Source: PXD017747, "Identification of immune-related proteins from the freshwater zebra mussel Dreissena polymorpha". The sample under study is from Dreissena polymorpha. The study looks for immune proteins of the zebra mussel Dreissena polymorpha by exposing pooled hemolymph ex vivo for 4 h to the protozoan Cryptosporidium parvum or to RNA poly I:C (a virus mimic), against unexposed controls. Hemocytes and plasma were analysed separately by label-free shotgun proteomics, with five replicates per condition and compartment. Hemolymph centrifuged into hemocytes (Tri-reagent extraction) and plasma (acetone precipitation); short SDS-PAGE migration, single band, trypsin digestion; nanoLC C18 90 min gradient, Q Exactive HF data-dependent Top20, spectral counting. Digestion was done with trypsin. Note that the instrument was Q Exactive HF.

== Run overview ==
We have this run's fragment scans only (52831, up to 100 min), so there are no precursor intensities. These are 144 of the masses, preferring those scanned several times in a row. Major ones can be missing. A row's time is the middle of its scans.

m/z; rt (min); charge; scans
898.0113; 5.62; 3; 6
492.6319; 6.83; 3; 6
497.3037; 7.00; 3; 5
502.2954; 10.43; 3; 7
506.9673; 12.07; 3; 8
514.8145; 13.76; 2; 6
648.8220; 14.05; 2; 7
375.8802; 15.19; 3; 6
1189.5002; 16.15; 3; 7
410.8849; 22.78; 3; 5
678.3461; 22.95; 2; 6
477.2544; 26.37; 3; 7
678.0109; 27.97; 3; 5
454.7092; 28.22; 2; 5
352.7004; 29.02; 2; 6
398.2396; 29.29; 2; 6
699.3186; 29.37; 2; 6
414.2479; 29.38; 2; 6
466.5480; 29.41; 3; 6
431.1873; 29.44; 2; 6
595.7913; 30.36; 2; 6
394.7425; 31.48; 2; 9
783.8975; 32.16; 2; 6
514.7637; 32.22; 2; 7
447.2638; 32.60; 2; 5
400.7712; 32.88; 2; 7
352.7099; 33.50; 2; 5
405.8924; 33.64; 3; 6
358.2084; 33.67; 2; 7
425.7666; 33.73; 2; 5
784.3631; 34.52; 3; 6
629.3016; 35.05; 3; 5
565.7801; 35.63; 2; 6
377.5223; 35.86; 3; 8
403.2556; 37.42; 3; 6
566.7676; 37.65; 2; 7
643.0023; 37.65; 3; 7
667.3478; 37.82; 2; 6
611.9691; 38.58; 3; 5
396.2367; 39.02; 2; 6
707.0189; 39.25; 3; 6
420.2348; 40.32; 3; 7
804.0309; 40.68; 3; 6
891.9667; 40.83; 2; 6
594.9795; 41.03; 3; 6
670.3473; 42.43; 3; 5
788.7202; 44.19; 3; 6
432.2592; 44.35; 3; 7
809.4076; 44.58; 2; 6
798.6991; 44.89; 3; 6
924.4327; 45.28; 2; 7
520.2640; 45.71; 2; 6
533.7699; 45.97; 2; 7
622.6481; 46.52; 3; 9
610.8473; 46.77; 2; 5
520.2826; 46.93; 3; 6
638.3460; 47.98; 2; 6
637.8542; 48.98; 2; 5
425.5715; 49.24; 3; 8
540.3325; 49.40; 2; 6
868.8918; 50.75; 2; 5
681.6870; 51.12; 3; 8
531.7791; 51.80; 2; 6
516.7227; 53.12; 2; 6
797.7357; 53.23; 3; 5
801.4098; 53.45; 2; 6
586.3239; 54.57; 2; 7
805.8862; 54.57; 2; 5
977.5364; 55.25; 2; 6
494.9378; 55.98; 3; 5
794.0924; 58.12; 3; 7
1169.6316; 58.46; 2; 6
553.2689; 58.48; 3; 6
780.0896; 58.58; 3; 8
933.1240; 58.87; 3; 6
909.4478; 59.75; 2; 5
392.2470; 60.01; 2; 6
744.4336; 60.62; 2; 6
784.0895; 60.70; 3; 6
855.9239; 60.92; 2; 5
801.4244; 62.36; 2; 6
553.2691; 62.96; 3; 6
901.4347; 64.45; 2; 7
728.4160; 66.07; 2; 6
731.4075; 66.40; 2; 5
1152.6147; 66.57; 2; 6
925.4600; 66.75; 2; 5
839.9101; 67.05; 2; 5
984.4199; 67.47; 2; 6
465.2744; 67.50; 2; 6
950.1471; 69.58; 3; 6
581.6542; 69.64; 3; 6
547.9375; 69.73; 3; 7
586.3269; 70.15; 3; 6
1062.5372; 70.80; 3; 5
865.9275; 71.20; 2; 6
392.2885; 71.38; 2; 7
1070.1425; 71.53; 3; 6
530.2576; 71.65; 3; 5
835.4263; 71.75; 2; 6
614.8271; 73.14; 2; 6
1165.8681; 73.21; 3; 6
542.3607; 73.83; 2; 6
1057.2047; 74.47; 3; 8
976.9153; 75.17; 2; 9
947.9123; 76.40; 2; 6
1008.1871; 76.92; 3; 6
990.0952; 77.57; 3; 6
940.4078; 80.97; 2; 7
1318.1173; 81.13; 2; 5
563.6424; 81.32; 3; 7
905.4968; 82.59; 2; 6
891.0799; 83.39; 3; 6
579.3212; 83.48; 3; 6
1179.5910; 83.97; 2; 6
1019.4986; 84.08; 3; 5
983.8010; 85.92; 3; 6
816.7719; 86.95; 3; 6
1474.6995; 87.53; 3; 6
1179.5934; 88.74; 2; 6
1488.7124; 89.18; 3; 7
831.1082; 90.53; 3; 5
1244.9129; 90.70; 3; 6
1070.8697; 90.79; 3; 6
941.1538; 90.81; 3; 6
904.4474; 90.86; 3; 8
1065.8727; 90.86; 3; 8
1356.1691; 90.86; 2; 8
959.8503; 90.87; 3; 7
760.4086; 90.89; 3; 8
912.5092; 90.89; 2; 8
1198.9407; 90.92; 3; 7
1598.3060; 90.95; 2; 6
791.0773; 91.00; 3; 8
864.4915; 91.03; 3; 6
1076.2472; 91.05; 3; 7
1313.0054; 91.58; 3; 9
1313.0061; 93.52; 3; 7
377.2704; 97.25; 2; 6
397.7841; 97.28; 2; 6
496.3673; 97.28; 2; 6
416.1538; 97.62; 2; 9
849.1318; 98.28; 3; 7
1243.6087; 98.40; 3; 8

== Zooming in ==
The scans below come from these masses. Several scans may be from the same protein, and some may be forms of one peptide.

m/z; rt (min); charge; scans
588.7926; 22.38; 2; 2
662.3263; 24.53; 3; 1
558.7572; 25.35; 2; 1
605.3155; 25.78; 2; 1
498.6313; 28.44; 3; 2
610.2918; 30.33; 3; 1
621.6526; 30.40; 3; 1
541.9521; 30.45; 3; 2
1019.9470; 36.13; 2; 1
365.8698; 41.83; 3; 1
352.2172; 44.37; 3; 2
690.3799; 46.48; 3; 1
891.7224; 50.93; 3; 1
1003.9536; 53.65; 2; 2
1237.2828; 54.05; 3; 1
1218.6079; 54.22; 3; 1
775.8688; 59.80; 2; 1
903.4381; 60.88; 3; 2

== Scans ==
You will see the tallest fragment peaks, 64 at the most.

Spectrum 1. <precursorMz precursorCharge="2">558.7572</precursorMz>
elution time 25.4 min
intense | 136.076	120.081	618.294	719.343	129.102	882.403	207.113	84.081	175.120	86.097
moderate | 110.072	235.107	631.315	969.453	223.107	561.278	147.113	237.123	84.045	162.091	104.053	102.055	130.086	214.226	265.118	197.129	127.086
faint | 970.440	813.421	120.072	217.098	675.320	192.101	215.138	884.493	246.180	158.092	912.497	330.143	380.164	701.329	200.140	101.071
Assignment: FSYTGGNQSR
Confidence in the match: secure
Protein: a variant or close relative of Uncharacterized protein (DPMN_075698, A0A9D3YKZ8)
Ion assignments: imm Q-17 84.05; imm Q 101.07; imm F 120.08; imm Y 136.08; y1-17 158.09; y1 175.12; a2 207.11; b2-18 217.10; b2 235.11; int. YT-28 237.12; int. YT 265.12; int. NQS 330.14; b3-18 380.16; y5 561.28; y6 618.29; y7-18 701.33; y7 719.34; y8 882.40; y9 969.45

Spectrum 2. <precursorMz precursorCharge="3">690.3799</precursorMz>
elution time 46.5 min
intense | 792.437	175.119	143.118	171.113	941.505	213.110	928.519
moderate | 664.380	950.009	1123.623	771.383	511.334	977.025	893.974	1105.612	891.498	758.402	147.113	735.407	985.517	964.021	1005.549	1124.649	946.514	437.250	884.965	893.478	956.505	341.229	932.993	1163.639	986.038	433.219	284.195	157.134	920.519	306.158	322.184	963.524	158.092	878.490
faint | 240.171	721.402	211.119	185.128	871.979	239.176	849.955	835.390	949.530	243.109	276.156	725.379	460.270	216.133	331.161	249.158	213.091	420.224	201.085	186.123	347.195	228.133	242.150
Assignment: VALARPPGENTK(+43.01)GANLYVR
Confidence in the match: probable
Protein: RRM domain-containing protein (DPMN_147545, A0A9D4IZE8)
Ion assignments: a2 143.12; int. AL-28 157.13; y1-17 158.09; b2 171.11; y1 175.12; int. AL 185.13; int. NL 228.13; int. GAN 243.11; b3 284.20; int. LAR 341.23; y3-17 420.22; y3 437.25; b5 511.33; y5 664.38; y6 735.41; y14-17^2 771.38; y7 792.44; y16-17^2 884.97; b9 891.50; y16^2 893.48; y17-17^2 941.51; y8-17 946.51; y17^2 950.01; y8 963.52; y18-17^2 977.03; y18^2 985.52; b10 1005.55

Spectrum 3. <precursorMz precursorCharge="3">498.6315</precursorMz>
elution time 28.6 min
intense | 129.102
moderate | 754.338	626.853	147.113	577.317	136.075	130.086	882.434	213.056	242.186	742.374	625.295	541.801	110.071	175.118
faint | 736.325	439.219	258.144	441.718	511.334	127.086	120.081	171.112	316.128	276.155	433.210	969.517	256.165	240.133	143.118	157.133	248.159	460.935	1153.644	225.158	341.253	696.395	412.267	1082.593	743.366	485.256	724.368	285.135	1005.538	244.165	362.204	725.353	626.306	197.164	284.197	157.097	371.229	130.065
Assignment: IKVALARPPGENTK
Confidence in the match: secure
Protein: RRM domain-containing protein (DPMN_147545, A0A9D4IZE8)
Ion assignments: y1-18 129.10; y1-17 130.09; y1 147.11; b2-17 225.16; b2 242.19; y2 248.16; int. ALA 256.17; int. VAL 284.20; b3 341.25; y3 362.20; int. ALAR 412.27; y13^3 460.94; y9^2 485.26; y10^2 541.80; y11^2 577.32; y12^2 626.85; y7-18 724.37; y7-17 725.35; y7 742.37; y9 969.52; y10 1082.59; y11 1153.64

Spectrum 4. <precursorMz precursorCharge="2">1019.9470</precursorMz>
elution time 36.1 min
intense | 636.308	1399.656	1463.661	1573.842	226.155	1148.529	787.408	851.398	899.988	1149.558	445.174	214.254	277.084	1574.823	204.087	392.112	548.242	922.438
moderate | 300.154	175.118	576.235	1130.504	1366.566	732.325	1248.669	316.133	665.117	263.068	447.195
Assignment: IADM(+15.99)EPAM(+15.99)EPAGGTPYSNR
Confidence in the match: probable
Protein: Uncharacterized protein (DPMN_075698, A0A9D3YKZ8)
Ion assignments: y1 175.12; b3 300.15; int. PAM(+15.99) 316.13; int. DM(+15.99)E 392.11; int. M(+15.99)EPA 445.17; b4 447.20; b5 576.24; y5 636.31; y14^2 732.33; y8 851.40; y9 922.44; y11-18 1130.50; y11 1148.53; y14-64 1399.66; y14 1463.66

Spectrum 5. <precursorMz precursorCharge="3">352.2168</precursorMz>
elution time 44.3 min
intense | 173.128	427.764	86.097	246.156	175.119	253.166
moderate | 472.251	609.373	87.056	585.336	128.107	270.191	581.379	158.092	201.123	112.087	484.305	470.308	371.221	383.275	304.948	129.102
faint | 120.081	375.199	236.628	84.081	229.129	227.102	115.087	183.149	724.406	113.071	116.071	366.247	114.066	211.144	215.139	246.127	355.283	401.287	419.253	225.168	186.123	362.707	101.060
Assignment: SLLRLPEAR
Confidence in the match: secure
Protein: 2-oxoglutarate dehydrogenase E1 component/KDG C-terminal domain-containing protein (DPMN_024576, A0A9D4LPZ9)
Ion assignments: imm L/I 86.10; imm R-17 112.09; y1-17 158.09; a2 173.13; y1 175.12; int. LP-28 183.15; b2 201.12; int. LP 211.14; int. PE 227.10; y2-17 229.13; y4^2 236.63; y2 246.16; int. LR 270.19; y6-17^2 362.71; y6^2 371.22; y3 375.20; int. LLR 383.28; y7-17^2 419.25; y7^2 427.76; b4 470.31; y4 472.25; y8^2 484.31; y5 585.34; y6-17 724.41

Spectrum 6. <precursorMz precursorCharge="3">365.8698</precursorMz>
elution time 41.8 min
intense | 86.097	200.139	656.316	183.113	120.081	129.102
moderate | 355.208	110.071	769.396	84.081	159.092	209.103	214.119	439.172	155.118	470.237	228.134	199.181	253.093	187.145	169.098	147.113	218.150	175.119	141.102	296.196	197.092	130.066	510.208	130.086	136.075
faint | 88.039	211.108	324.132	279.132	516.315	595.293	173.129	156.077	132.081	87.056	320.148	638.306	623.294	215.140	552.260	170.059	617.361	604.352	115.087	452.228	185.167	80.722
Assignment: VNIIWDHAK
Confidence in the match: secure
Protein: RRM domain-containing protein (DPMN_147545, A0A9D4IZE8)
Ion assignments: imm K-17 84.08; imm L/I 86.10; imm N 87.06; imm D 88.04; imm H 110.07; y1-18 129.10; y1-17 130.09; y1 147.11; imm W 159.09; b2-17 197.09; y2-18 200.14; int. HA 209.10; b2 214.12; y2 218.15; int. NI 228.13; int. DH 253.09; y5-17^2 320.15; int. DHA 324.13; y3 355.21; int. WDH 439.17; y4-18 452.23; y4 470.24; int. WDHA 510.21; int. IWDH 552.26; y5-18 638.31; y5 656.32; y6 769.40

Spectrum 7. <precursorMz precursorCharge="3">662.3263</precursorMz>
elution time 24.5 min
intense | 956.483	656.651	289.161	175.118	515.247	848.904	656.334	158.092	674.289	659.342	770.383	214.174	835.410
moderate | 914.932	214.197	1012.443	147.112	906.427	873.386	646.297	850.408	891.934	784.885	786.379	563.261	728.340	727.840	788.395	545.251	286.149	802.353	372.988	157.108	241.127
Assignment: REQMEQARPAEQLEGGR
Confidence in the match: secure
Protein: Uncharacterized protein (DPMN_075698, A0A9D3YKZ8)
Ion assignments: y1-18 157.11; y1-17 158.09; y1 175.12; b2 286.15; y3 289.16; b8^2 515.25; b4 545.25; a5 646.30; y12^2 656.33; p-17^3 656.65; y6 659.34; b5 674.29; b12^2 727.84; b12^2 M+1 728.34; y7-18 770.38; y14^2 786.38; y7 788.40; b6 802.35; b14^2 848.90; y15^2 850.41; b7 873.39; y16-17^2 906.43; y16^2 914.93; y9 956.48

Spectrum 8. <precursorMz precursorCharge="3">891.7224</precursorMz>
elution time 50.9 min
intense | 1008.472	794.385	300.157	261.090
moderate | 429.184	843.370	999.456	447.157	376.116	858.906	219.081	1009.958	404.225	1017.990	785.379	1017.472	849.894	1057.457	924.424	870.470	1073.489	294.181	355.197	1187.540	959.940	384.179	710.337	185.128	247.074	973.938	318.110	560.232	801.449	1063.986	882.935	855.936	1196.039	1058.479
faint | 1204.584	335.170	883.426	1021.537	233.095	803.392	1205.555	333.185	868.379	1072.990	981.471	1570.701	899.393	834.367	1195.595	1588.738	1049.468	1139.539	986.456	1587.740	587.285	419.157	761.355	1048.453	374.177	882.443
Assignment: IADMEPAMEPAGGTPYSNRNS(+79.97)ASAR
Confidence in the match: outside chance
Other contenders: IADMEPAMEPAGGT(+79.97)PYSNRNSASAR (outside chance); IADMEPAMEPAGGTPYS(+79.97)NRNSASAR (outside chance)
Too few site-determining ions to place the modification firmly.
Protein: Uncharacterized protein (DPMN_075698, A0A9D3YKZ8)
Ion assignments, taking the likeliest candidate: b2 185.13; int. DM-28 219.08; int. ME-28 233.10; int. DM 247.07; int. ME 261.09; b3 300.16; int. ADM 318.11; y3 333.19; int. DME 376.12; y4 404.23; b5 560.23; y6-98 587.29; y14-98^2 710.34; y16-98^2 794.39; y16-18^2 834.37; y16^2 843.37; y17-98^2 858.91; y18-98^2 924.42; y19-98^2 959.94; y20-98^2 1008.47; y20-18^2 1048.45; y20^2 1057.46; y21-98^2 1072.99; y11-98 1204.58; y16-98 1587.74; y16-98 M+1 1588.74

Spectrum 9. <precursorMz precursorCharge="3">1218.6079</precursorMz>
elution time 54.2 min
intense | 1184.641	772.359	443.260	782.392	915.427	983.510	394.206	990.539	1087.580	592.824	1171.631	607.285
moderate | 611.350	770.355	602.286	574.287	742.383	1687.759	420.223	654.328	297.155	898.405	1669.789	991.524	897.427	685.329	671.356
Assignment: QPAQQAYQPPAQSYQPPPQAYQPPPPANPAPAAGK isolated at M+2
Confidence in the match: uncertain
Protein: Uncharacterized protein (DPMN_075698, A0A9D3YKZ8), if the peptide is right
Ion assignments: b3 297.16; int. QPPA 394.21; int. QPPP 420.22; y5 443.26; y13^2 592.82; b6-17 607.29; y7 611.35; int. PPPQAY 654.33; int. PPQAYQ 685.33; b8-18 897.43; b8-17 898.41; b8 915.43; y20^2 983.51; y11 990.54; y12 1087.58; y13 1184.64

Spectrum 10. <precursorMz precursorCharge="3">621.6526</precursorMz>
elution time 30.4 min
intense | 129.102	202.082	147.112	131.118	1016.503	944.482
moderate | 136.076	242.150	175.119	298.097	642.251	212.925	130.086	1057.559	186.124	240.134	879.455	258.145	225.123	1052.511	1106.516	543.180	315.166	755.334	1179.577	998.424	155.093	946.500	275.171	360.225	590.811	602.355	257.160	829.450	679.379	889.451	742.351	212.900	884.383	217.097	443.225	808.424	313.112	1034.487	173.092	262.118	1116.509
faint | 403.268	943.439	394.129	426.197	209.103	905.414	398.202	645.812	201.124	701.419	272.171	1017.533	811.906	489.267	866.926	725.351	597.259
Assignment: IQSNIQYHAEFEKQK
Confidence in the match: secure
Protein: Uncharacterized protein (DPMN_075698, A0A9D3YKZ8)
Ion assignments: y1-18 129.10; y1-17 130.09; imm Y 136.08; y1 147.11; b2-17 225.12; b2 242.15; y2-18 257.16; y2-17 258.15; y2 275.17; int. SNI 315.17; y3 403.27; b4-17 426.20; b4 443.23; y10-17^2 645.81; y5 679.38; y6 808.42; y14-17^2 866.93; y7 879.46; y8 1016.50; y9 1179.58

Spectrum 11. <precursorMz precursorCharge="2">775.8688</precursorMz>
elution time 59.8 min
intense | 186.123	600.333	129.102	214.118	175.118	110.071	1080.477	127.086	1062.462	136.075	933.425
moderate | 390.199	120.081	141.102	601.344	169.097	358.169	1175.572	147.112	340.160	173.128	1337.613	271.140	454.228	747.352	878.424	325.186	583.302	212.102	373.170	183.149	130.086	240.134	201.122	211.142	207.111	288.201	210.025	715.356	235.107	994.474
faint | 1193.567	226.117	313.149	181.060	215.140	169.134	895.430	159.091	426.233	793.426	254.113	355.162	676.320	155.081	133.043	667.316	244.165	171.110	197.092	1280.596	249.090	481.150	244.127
Assignment: NVGSISDYDPLNEK
Confidence in the match: secure
Protein: Uncharacterized protein (DPMN_075698, A0A9D3YKZ8)
Ion assignments: y1-18 129.10; y1-17 130.09; imm Y 136.08; y1 147.11; int. SI-28 173.13; int. PL-28 183.15; a2 186.12; b2-17 197.09; int. SI 201.12; int. PL 211.14; b2 214.12; int. VGS-18 226.12; int. VGS 244.13; b3-17 254.11; b3 271.14; int. PLN 325.19; b4-18 340.16; b4 358.17; y3-17 373.17; y3 390.20; b5-17 454.23; y5-17 583.30; y5 600.33; y6 715.36; y7 878.42; y9-18 1062.46; y9 1080.48; y10-18 1175.57; y10 1193.57; y11 1280.60; y12 1337.61

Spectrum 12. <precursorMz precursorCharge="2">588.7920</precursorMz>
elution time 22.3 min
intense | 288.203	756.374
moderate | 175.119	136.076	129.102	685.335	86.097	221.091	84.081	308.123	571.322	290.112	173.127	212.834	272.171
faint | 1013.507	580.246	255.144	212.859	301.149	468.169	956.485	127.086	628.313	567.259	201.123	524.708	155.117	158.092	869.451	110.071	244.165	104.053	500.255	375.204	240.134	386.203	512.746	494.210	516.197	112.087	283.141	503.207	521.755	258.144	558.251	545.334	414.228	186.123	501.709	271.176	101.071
Assignment: YGSIAGQNNPR
Confidence in the match: secure
Protein: Uncharacterized protein (DPMN_075698, A0A9D3YKZ8)
Ion assignments: imm L/I 86.10; imm Q 101.07; imm R-17 112.09; imm Y 136.08; y1-17 158.09; int. SI-28 173.13; y1 175.12; int. SI 201.12; b2 221.09; int. GSI-18 240.13; y2-17 255.14; int. GSI 258.14; y2 272.17; b3-18 290.11; b3 308.12; y4 500.26; y5 628.31; y6 685.34; y7 756.37; y8 869.45; y9 956.49; y10 1013.51

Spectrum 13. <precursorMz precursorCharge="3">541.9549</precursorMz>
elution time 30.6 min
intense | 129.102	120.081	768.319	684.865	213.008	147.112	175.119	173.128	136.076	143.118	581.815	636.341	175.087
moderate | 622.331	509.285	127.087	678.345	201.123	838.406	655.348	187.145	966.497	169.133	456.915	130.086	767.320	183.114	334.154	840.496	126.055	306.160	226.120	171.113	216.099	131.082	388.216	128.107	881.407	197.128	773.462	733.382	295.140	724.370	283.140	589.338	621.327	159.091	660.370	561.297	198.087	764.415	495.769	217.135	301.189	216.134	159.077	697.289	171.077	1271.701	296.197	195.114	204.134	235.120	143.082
Assignment: NTVFPVKNYEKER
Confidence in the match: secure
Protein: Uncharacterized protein (DPMN_152213, A0A9D4FJZ9)
Ion assignments: imm F 120.08; imm Y 136.08; y1 175.12; b2-18 198.09; b2 216.10; y4 561.30; y9^2 581.82; y10^2 655.35; y5 724.37; y6 838.41; y7 966.50

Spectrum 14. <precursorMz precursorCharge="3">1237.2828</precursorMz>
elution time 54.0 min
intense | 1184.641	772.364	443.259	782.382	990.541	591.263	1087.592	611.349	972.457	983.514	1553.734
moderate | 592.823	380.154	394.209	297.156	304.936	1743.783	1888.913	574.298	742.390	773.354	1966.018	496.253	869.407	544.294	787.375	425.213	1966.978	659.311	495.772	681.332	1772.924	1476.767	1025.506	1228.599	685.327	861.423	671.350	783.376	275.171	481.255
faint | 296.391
Assignment: GQPAQQAYQPPAQSYQPPPQAYQPPPPANPAPAAGK isolated at M+1
Confidence in the match: probable
Protein: Uncharacterized protein (DPMN_075698, A0A9D3YKZ8)
Ion assignments: y3 275.17; int. QPA 297.16; int. QPPA 394.21; int. QPAQ 425.21; y5 443.26; y11^2 495.77; int. PAQQA 496.25; y12^2 544.29; int. PPPPAN 574.30; y13^2 592.82; y7 611.35; int. PAQQAY 659.31; b7 681.33; int. PPQAYQ 685.33; b9 972.46; y20^2 983.51; y11 990.54; y12 1087.59; y13 1184.64; b16 1743.78; y20 1966.02

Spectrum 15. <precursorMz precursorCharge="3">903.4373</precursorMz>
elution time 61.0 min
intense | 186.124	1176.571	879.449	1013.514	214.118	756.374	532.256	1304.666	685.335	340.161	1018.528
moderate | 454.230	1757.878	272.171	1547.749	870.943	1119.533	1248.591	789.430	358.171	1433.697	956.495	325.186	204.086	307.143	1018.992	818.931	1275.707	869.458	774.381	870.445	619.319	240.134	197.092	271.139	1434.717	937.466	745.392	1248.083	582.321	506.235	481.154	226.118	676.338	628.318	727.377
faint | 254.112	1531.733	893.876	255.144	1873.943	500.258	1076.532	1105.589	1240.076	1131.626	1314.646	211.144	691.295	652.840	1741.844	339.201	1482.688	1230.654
Against scan 11, this peptide measures about 1157.57 Da heavier. Recurring here: scan 11's b2, b3 and b4. Moved by the same mass: that scan's y1 to 1304.67 (y12 here), y3 to 1547.75 (y14 here), y5 to 1757.88 (y16 here).
Assignment: NVGSISDYDPLNEKYGSIAGQNNPR
Confidence in the match: secure
Protein: Uncharacterized protein (DPMN_075698, A0A9D3YKZ8)
Ion assignments: a2 186.12; b2-17 197.09; int. PL 211.14; b2 214.12; b3-17 254.11; y2-17 255.14; b3 271.14; y2 272.17; int. PLN 325.19; b4-18 340.16; b4 358.17; b5-17 454.23; int. SDYD 481.15; y4 500.26; int. PLNEK 582.32; y5 628.32; y12^2 652.84; y6 685.34; int. PLNEKY 745.39; y7 756.37; y14^2 774.38; y8 869.46; y16-18^2 870.45; y16-17^2 870.94; y16^2 879.45; y9 956.50; y10 1013.51; y20^2 1119.53; y11 1176.57; y23^2 1248.08; y23^2 M+1 1248.59; y12 1304.67; y13 1433.70; y14 1547.75; y16 1757.88

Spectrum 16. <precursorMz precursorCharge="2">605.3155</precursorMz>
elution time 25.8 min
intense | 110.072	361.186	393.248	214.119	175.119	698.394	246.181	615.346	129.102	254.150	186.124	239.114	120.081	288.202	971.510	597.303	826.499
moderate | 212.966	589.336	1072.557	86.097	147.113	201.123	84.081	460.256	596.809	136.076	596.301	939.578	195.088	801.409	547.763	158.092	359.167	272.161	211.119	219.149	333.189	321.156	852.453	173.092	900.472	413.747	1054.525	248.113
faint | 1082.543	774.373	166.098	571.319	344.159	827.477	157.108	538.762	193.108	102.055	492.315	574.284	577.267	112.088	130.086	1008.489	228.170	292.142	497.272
Assignment: HTAVADTPEIR
Confidence in the match: secure
Protein: Uncharacterized protein (DPMN_075698, A0A9D3YKZ8)
Ion assignments: imm L/I 86.10; imm E 102.06; imm H 110.07; imm R-17 112.09; y1-18 157.11; y1-17 158.09; y1 175.12; a2 211.12; b2 239.11; int. TAV-18 254.15; int. TAV 272.16; y2 288.20; b3-18 292.14; y4-17 497.27; b6-18 577.27; p-18^2 596.30; p-17^2 596.81; y5 615.35; y7 801.41; y8 900.47; y9 971.51; y10 1072.56

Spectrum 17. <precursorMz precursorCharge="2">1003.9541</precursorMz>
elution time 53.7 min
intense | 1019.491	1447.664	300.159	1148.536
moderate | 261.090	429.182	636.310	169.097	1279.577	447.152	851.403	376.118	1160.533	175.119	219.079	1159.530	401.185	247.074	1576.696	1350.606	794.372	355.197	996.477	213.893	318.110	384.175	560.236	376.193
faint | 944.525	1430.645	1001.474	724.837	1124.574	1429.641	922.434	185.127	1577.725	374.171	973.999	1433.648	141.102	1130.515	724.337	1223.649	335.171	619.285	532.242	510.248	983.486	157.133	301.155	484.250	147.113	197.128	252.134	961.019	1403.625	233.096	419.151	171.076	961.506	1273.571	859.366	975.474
Against scan 4, this peptide measures about 31.99 Da lighter. Shared peaks include scan 4's b3, y1, y5, y8, y9 and y11.
Assignment: IADMEPAMEPAGGTPYSNR
Confidence in the match: secure
Protein: Uncharacterized protein (DPMN_075698, A0A9D3YKZ8)
Ion assignments: int. PA-28 141.10; a2 157.13; int. PA 169.10; y1 175.12; b2 185.13; int. DM-28 219.08; int. ME-28 233.10; int. DM 247.07; int. ME 261.09; b3 300.16; int. ADM 318.11; int. DME 376.12; y3 376.19; int. MEPA 429.18; int. ADME 447.15; y10^2 510.25; a5 532.24; b5 560.24; y5-17 619.29; y5 636.31; y14^2 724.34; y7 794.37; y8 851.40; b8 859.37; y9 922.43; y10-18 1001.47; y10 1019.49; y11-18 1130.52; y11 1148.54; y12 1279.58; y13 1350.61; y14-18 1429.64; y14-17 1430.65; y14 1447.66; y15 1576.70

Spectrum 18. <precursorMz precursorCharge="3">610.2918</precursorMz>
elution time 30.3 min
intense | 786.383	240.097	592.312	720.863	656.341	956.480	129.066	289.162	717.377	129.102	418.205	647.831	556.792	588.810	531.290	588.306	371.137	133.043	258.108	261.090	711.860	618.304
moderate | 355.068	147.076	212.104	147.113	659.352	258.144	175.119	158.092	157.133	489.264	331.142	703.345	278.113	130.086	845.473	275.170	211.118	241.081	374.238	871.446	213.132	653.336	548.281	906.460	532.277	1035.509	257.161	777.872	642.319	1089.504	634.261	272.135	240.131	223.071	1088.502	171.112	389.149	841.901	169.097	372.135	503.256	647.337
Relative to scan 7, this peptide measures about 156.10 Da lighter. Shared peaks include that scan's y1, y3, y6, y9, y12^2 and y14^2. Shifted by that mass: that scan's b4 to 389.15 (b3 here).
Assignment: EQMEQARPAEQLEGGR
Confidence in the match: secure
Protein: Uncharacterized protein (DPMN_075698, A0A9D3YKZ8)
Ion assignments: y1-17 158.09; int. PA 169.10; y1 175.12; b2-18 240.10; b2-17 241.08; b2 258.11; int. ME 261.09; y3-17 272.14; y3 289.16; b3-18 371.14; b3 389.15; y4 418.21; y5 531.29; y10-17^2 548.28; y10^2 556.79; y11^2 592.31; y6-17 642.32; y12-18^2 647.34; y12-17^2 647.83; y12^2 656.34; y6 659.35; y13-18^2 711.86; y13^2 720.86; y14-17^2 777.87; y14^2 786.38; y15-17^2 841.90; y9 956.48

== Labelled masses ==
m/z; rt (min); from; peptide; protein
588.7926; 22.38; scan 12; YGSIAGQNNPR; Uncharacterized protein (A0A9D3YKZ8)
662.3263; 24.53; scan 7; REQMEQARPAEQLEGGR; Uncharacterized protein (A0A9D3YKZ8)
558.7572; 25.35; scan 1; FSYTGGNQSR; a variant or close relative of Uncharacterized protein (A0A9D3YKZ8)
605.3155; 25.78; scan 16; HTAVADTPEIR; Uncharacterized protein (A0A9D3YKZ8)
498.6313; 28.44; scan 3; IKVALARPPGENTK; RRM domain-containing protein (A0A9D4IZE8)
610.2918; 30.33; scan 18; EQMEQARPAEQLEGGR; Uncharacterized protein (A0A9D3YKZ8)
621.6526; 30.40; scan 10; IQSNIQYHAEFEKQK; Uncharacterized protein (A0A9D3YKZ8)
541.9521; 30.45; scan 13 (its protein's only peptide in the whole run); NTVFPVKNYEKER; Uncharacterized protein (A0A9D4FJZ9) (rests on one peptide)
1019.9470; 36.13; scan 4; IADM(+15.99)EPAM(+15.99)EPAGGTPYSNR; Uncharacterized protein (A0A9D3YKZ8)
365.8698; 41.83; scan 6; VNIIWDHAK; RRM domain-containing protein (A0A9D4IZE8)
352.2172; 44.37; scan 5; SLLRLPEAR; 2-oxoglutarate dehydrogenase E1 component/KDG C-terminal domain-containing protein (A0A9D4LPZ9)
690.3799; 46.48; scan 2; VALARPPGENTK(+43.01)GANLYVR; RRM domain-containing protein (A0A9D4IZE8)
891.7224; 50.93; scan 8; IADMEPAMEPAGGTPYSNRNS(+79.97)ASAR (site uncertain); Uncharacterized protein (A0A9D3YKZ8)
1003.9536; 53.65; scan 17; IADMEPAMEPAGGTPYSNR; Uncharacterized protein (A0A9D3YKZ8)
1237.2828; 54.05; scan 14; GQPAQQAYQPPAQSYQPPPQAYQPPPPANPAPAAGK isolated at M+1; Uncharacterized protein (A0A9D3YKZ8)
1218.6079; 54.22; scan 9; QPAQQAYQPPAQSYQPPPQAYQPPPPANPAPAAGK isolated at M+2 (uncertain); Uncharacterized protein (A0A9D3YKZ8), if the peptide is right
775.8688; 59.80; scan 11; NVGSISDYDPLNEK; Uncharacterized protein (A0A9D3YKZ8)
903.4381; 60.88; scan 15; NVGSISDYDPLNEKYGSIAGQNNPR; Uncharacterized protein (A0A9D3YKZ8)

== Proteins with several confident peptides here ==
- Scans 1, 4, 7, 8, 10, 11, 12, 14, 15, 16, 17 and 18: 11 peptides of Uncharacterized protein (DPMN_075698, A0A9D3YKZ8) or of its close relatives. Scan 9 may belong here too.
- Scans 2, 3 and 6: 3 peptides of RRM domain-containing protein (DPMN_147545, A0A9D4IZE8). These scans cover residues 81-101 and 318-326 of its 369 residues.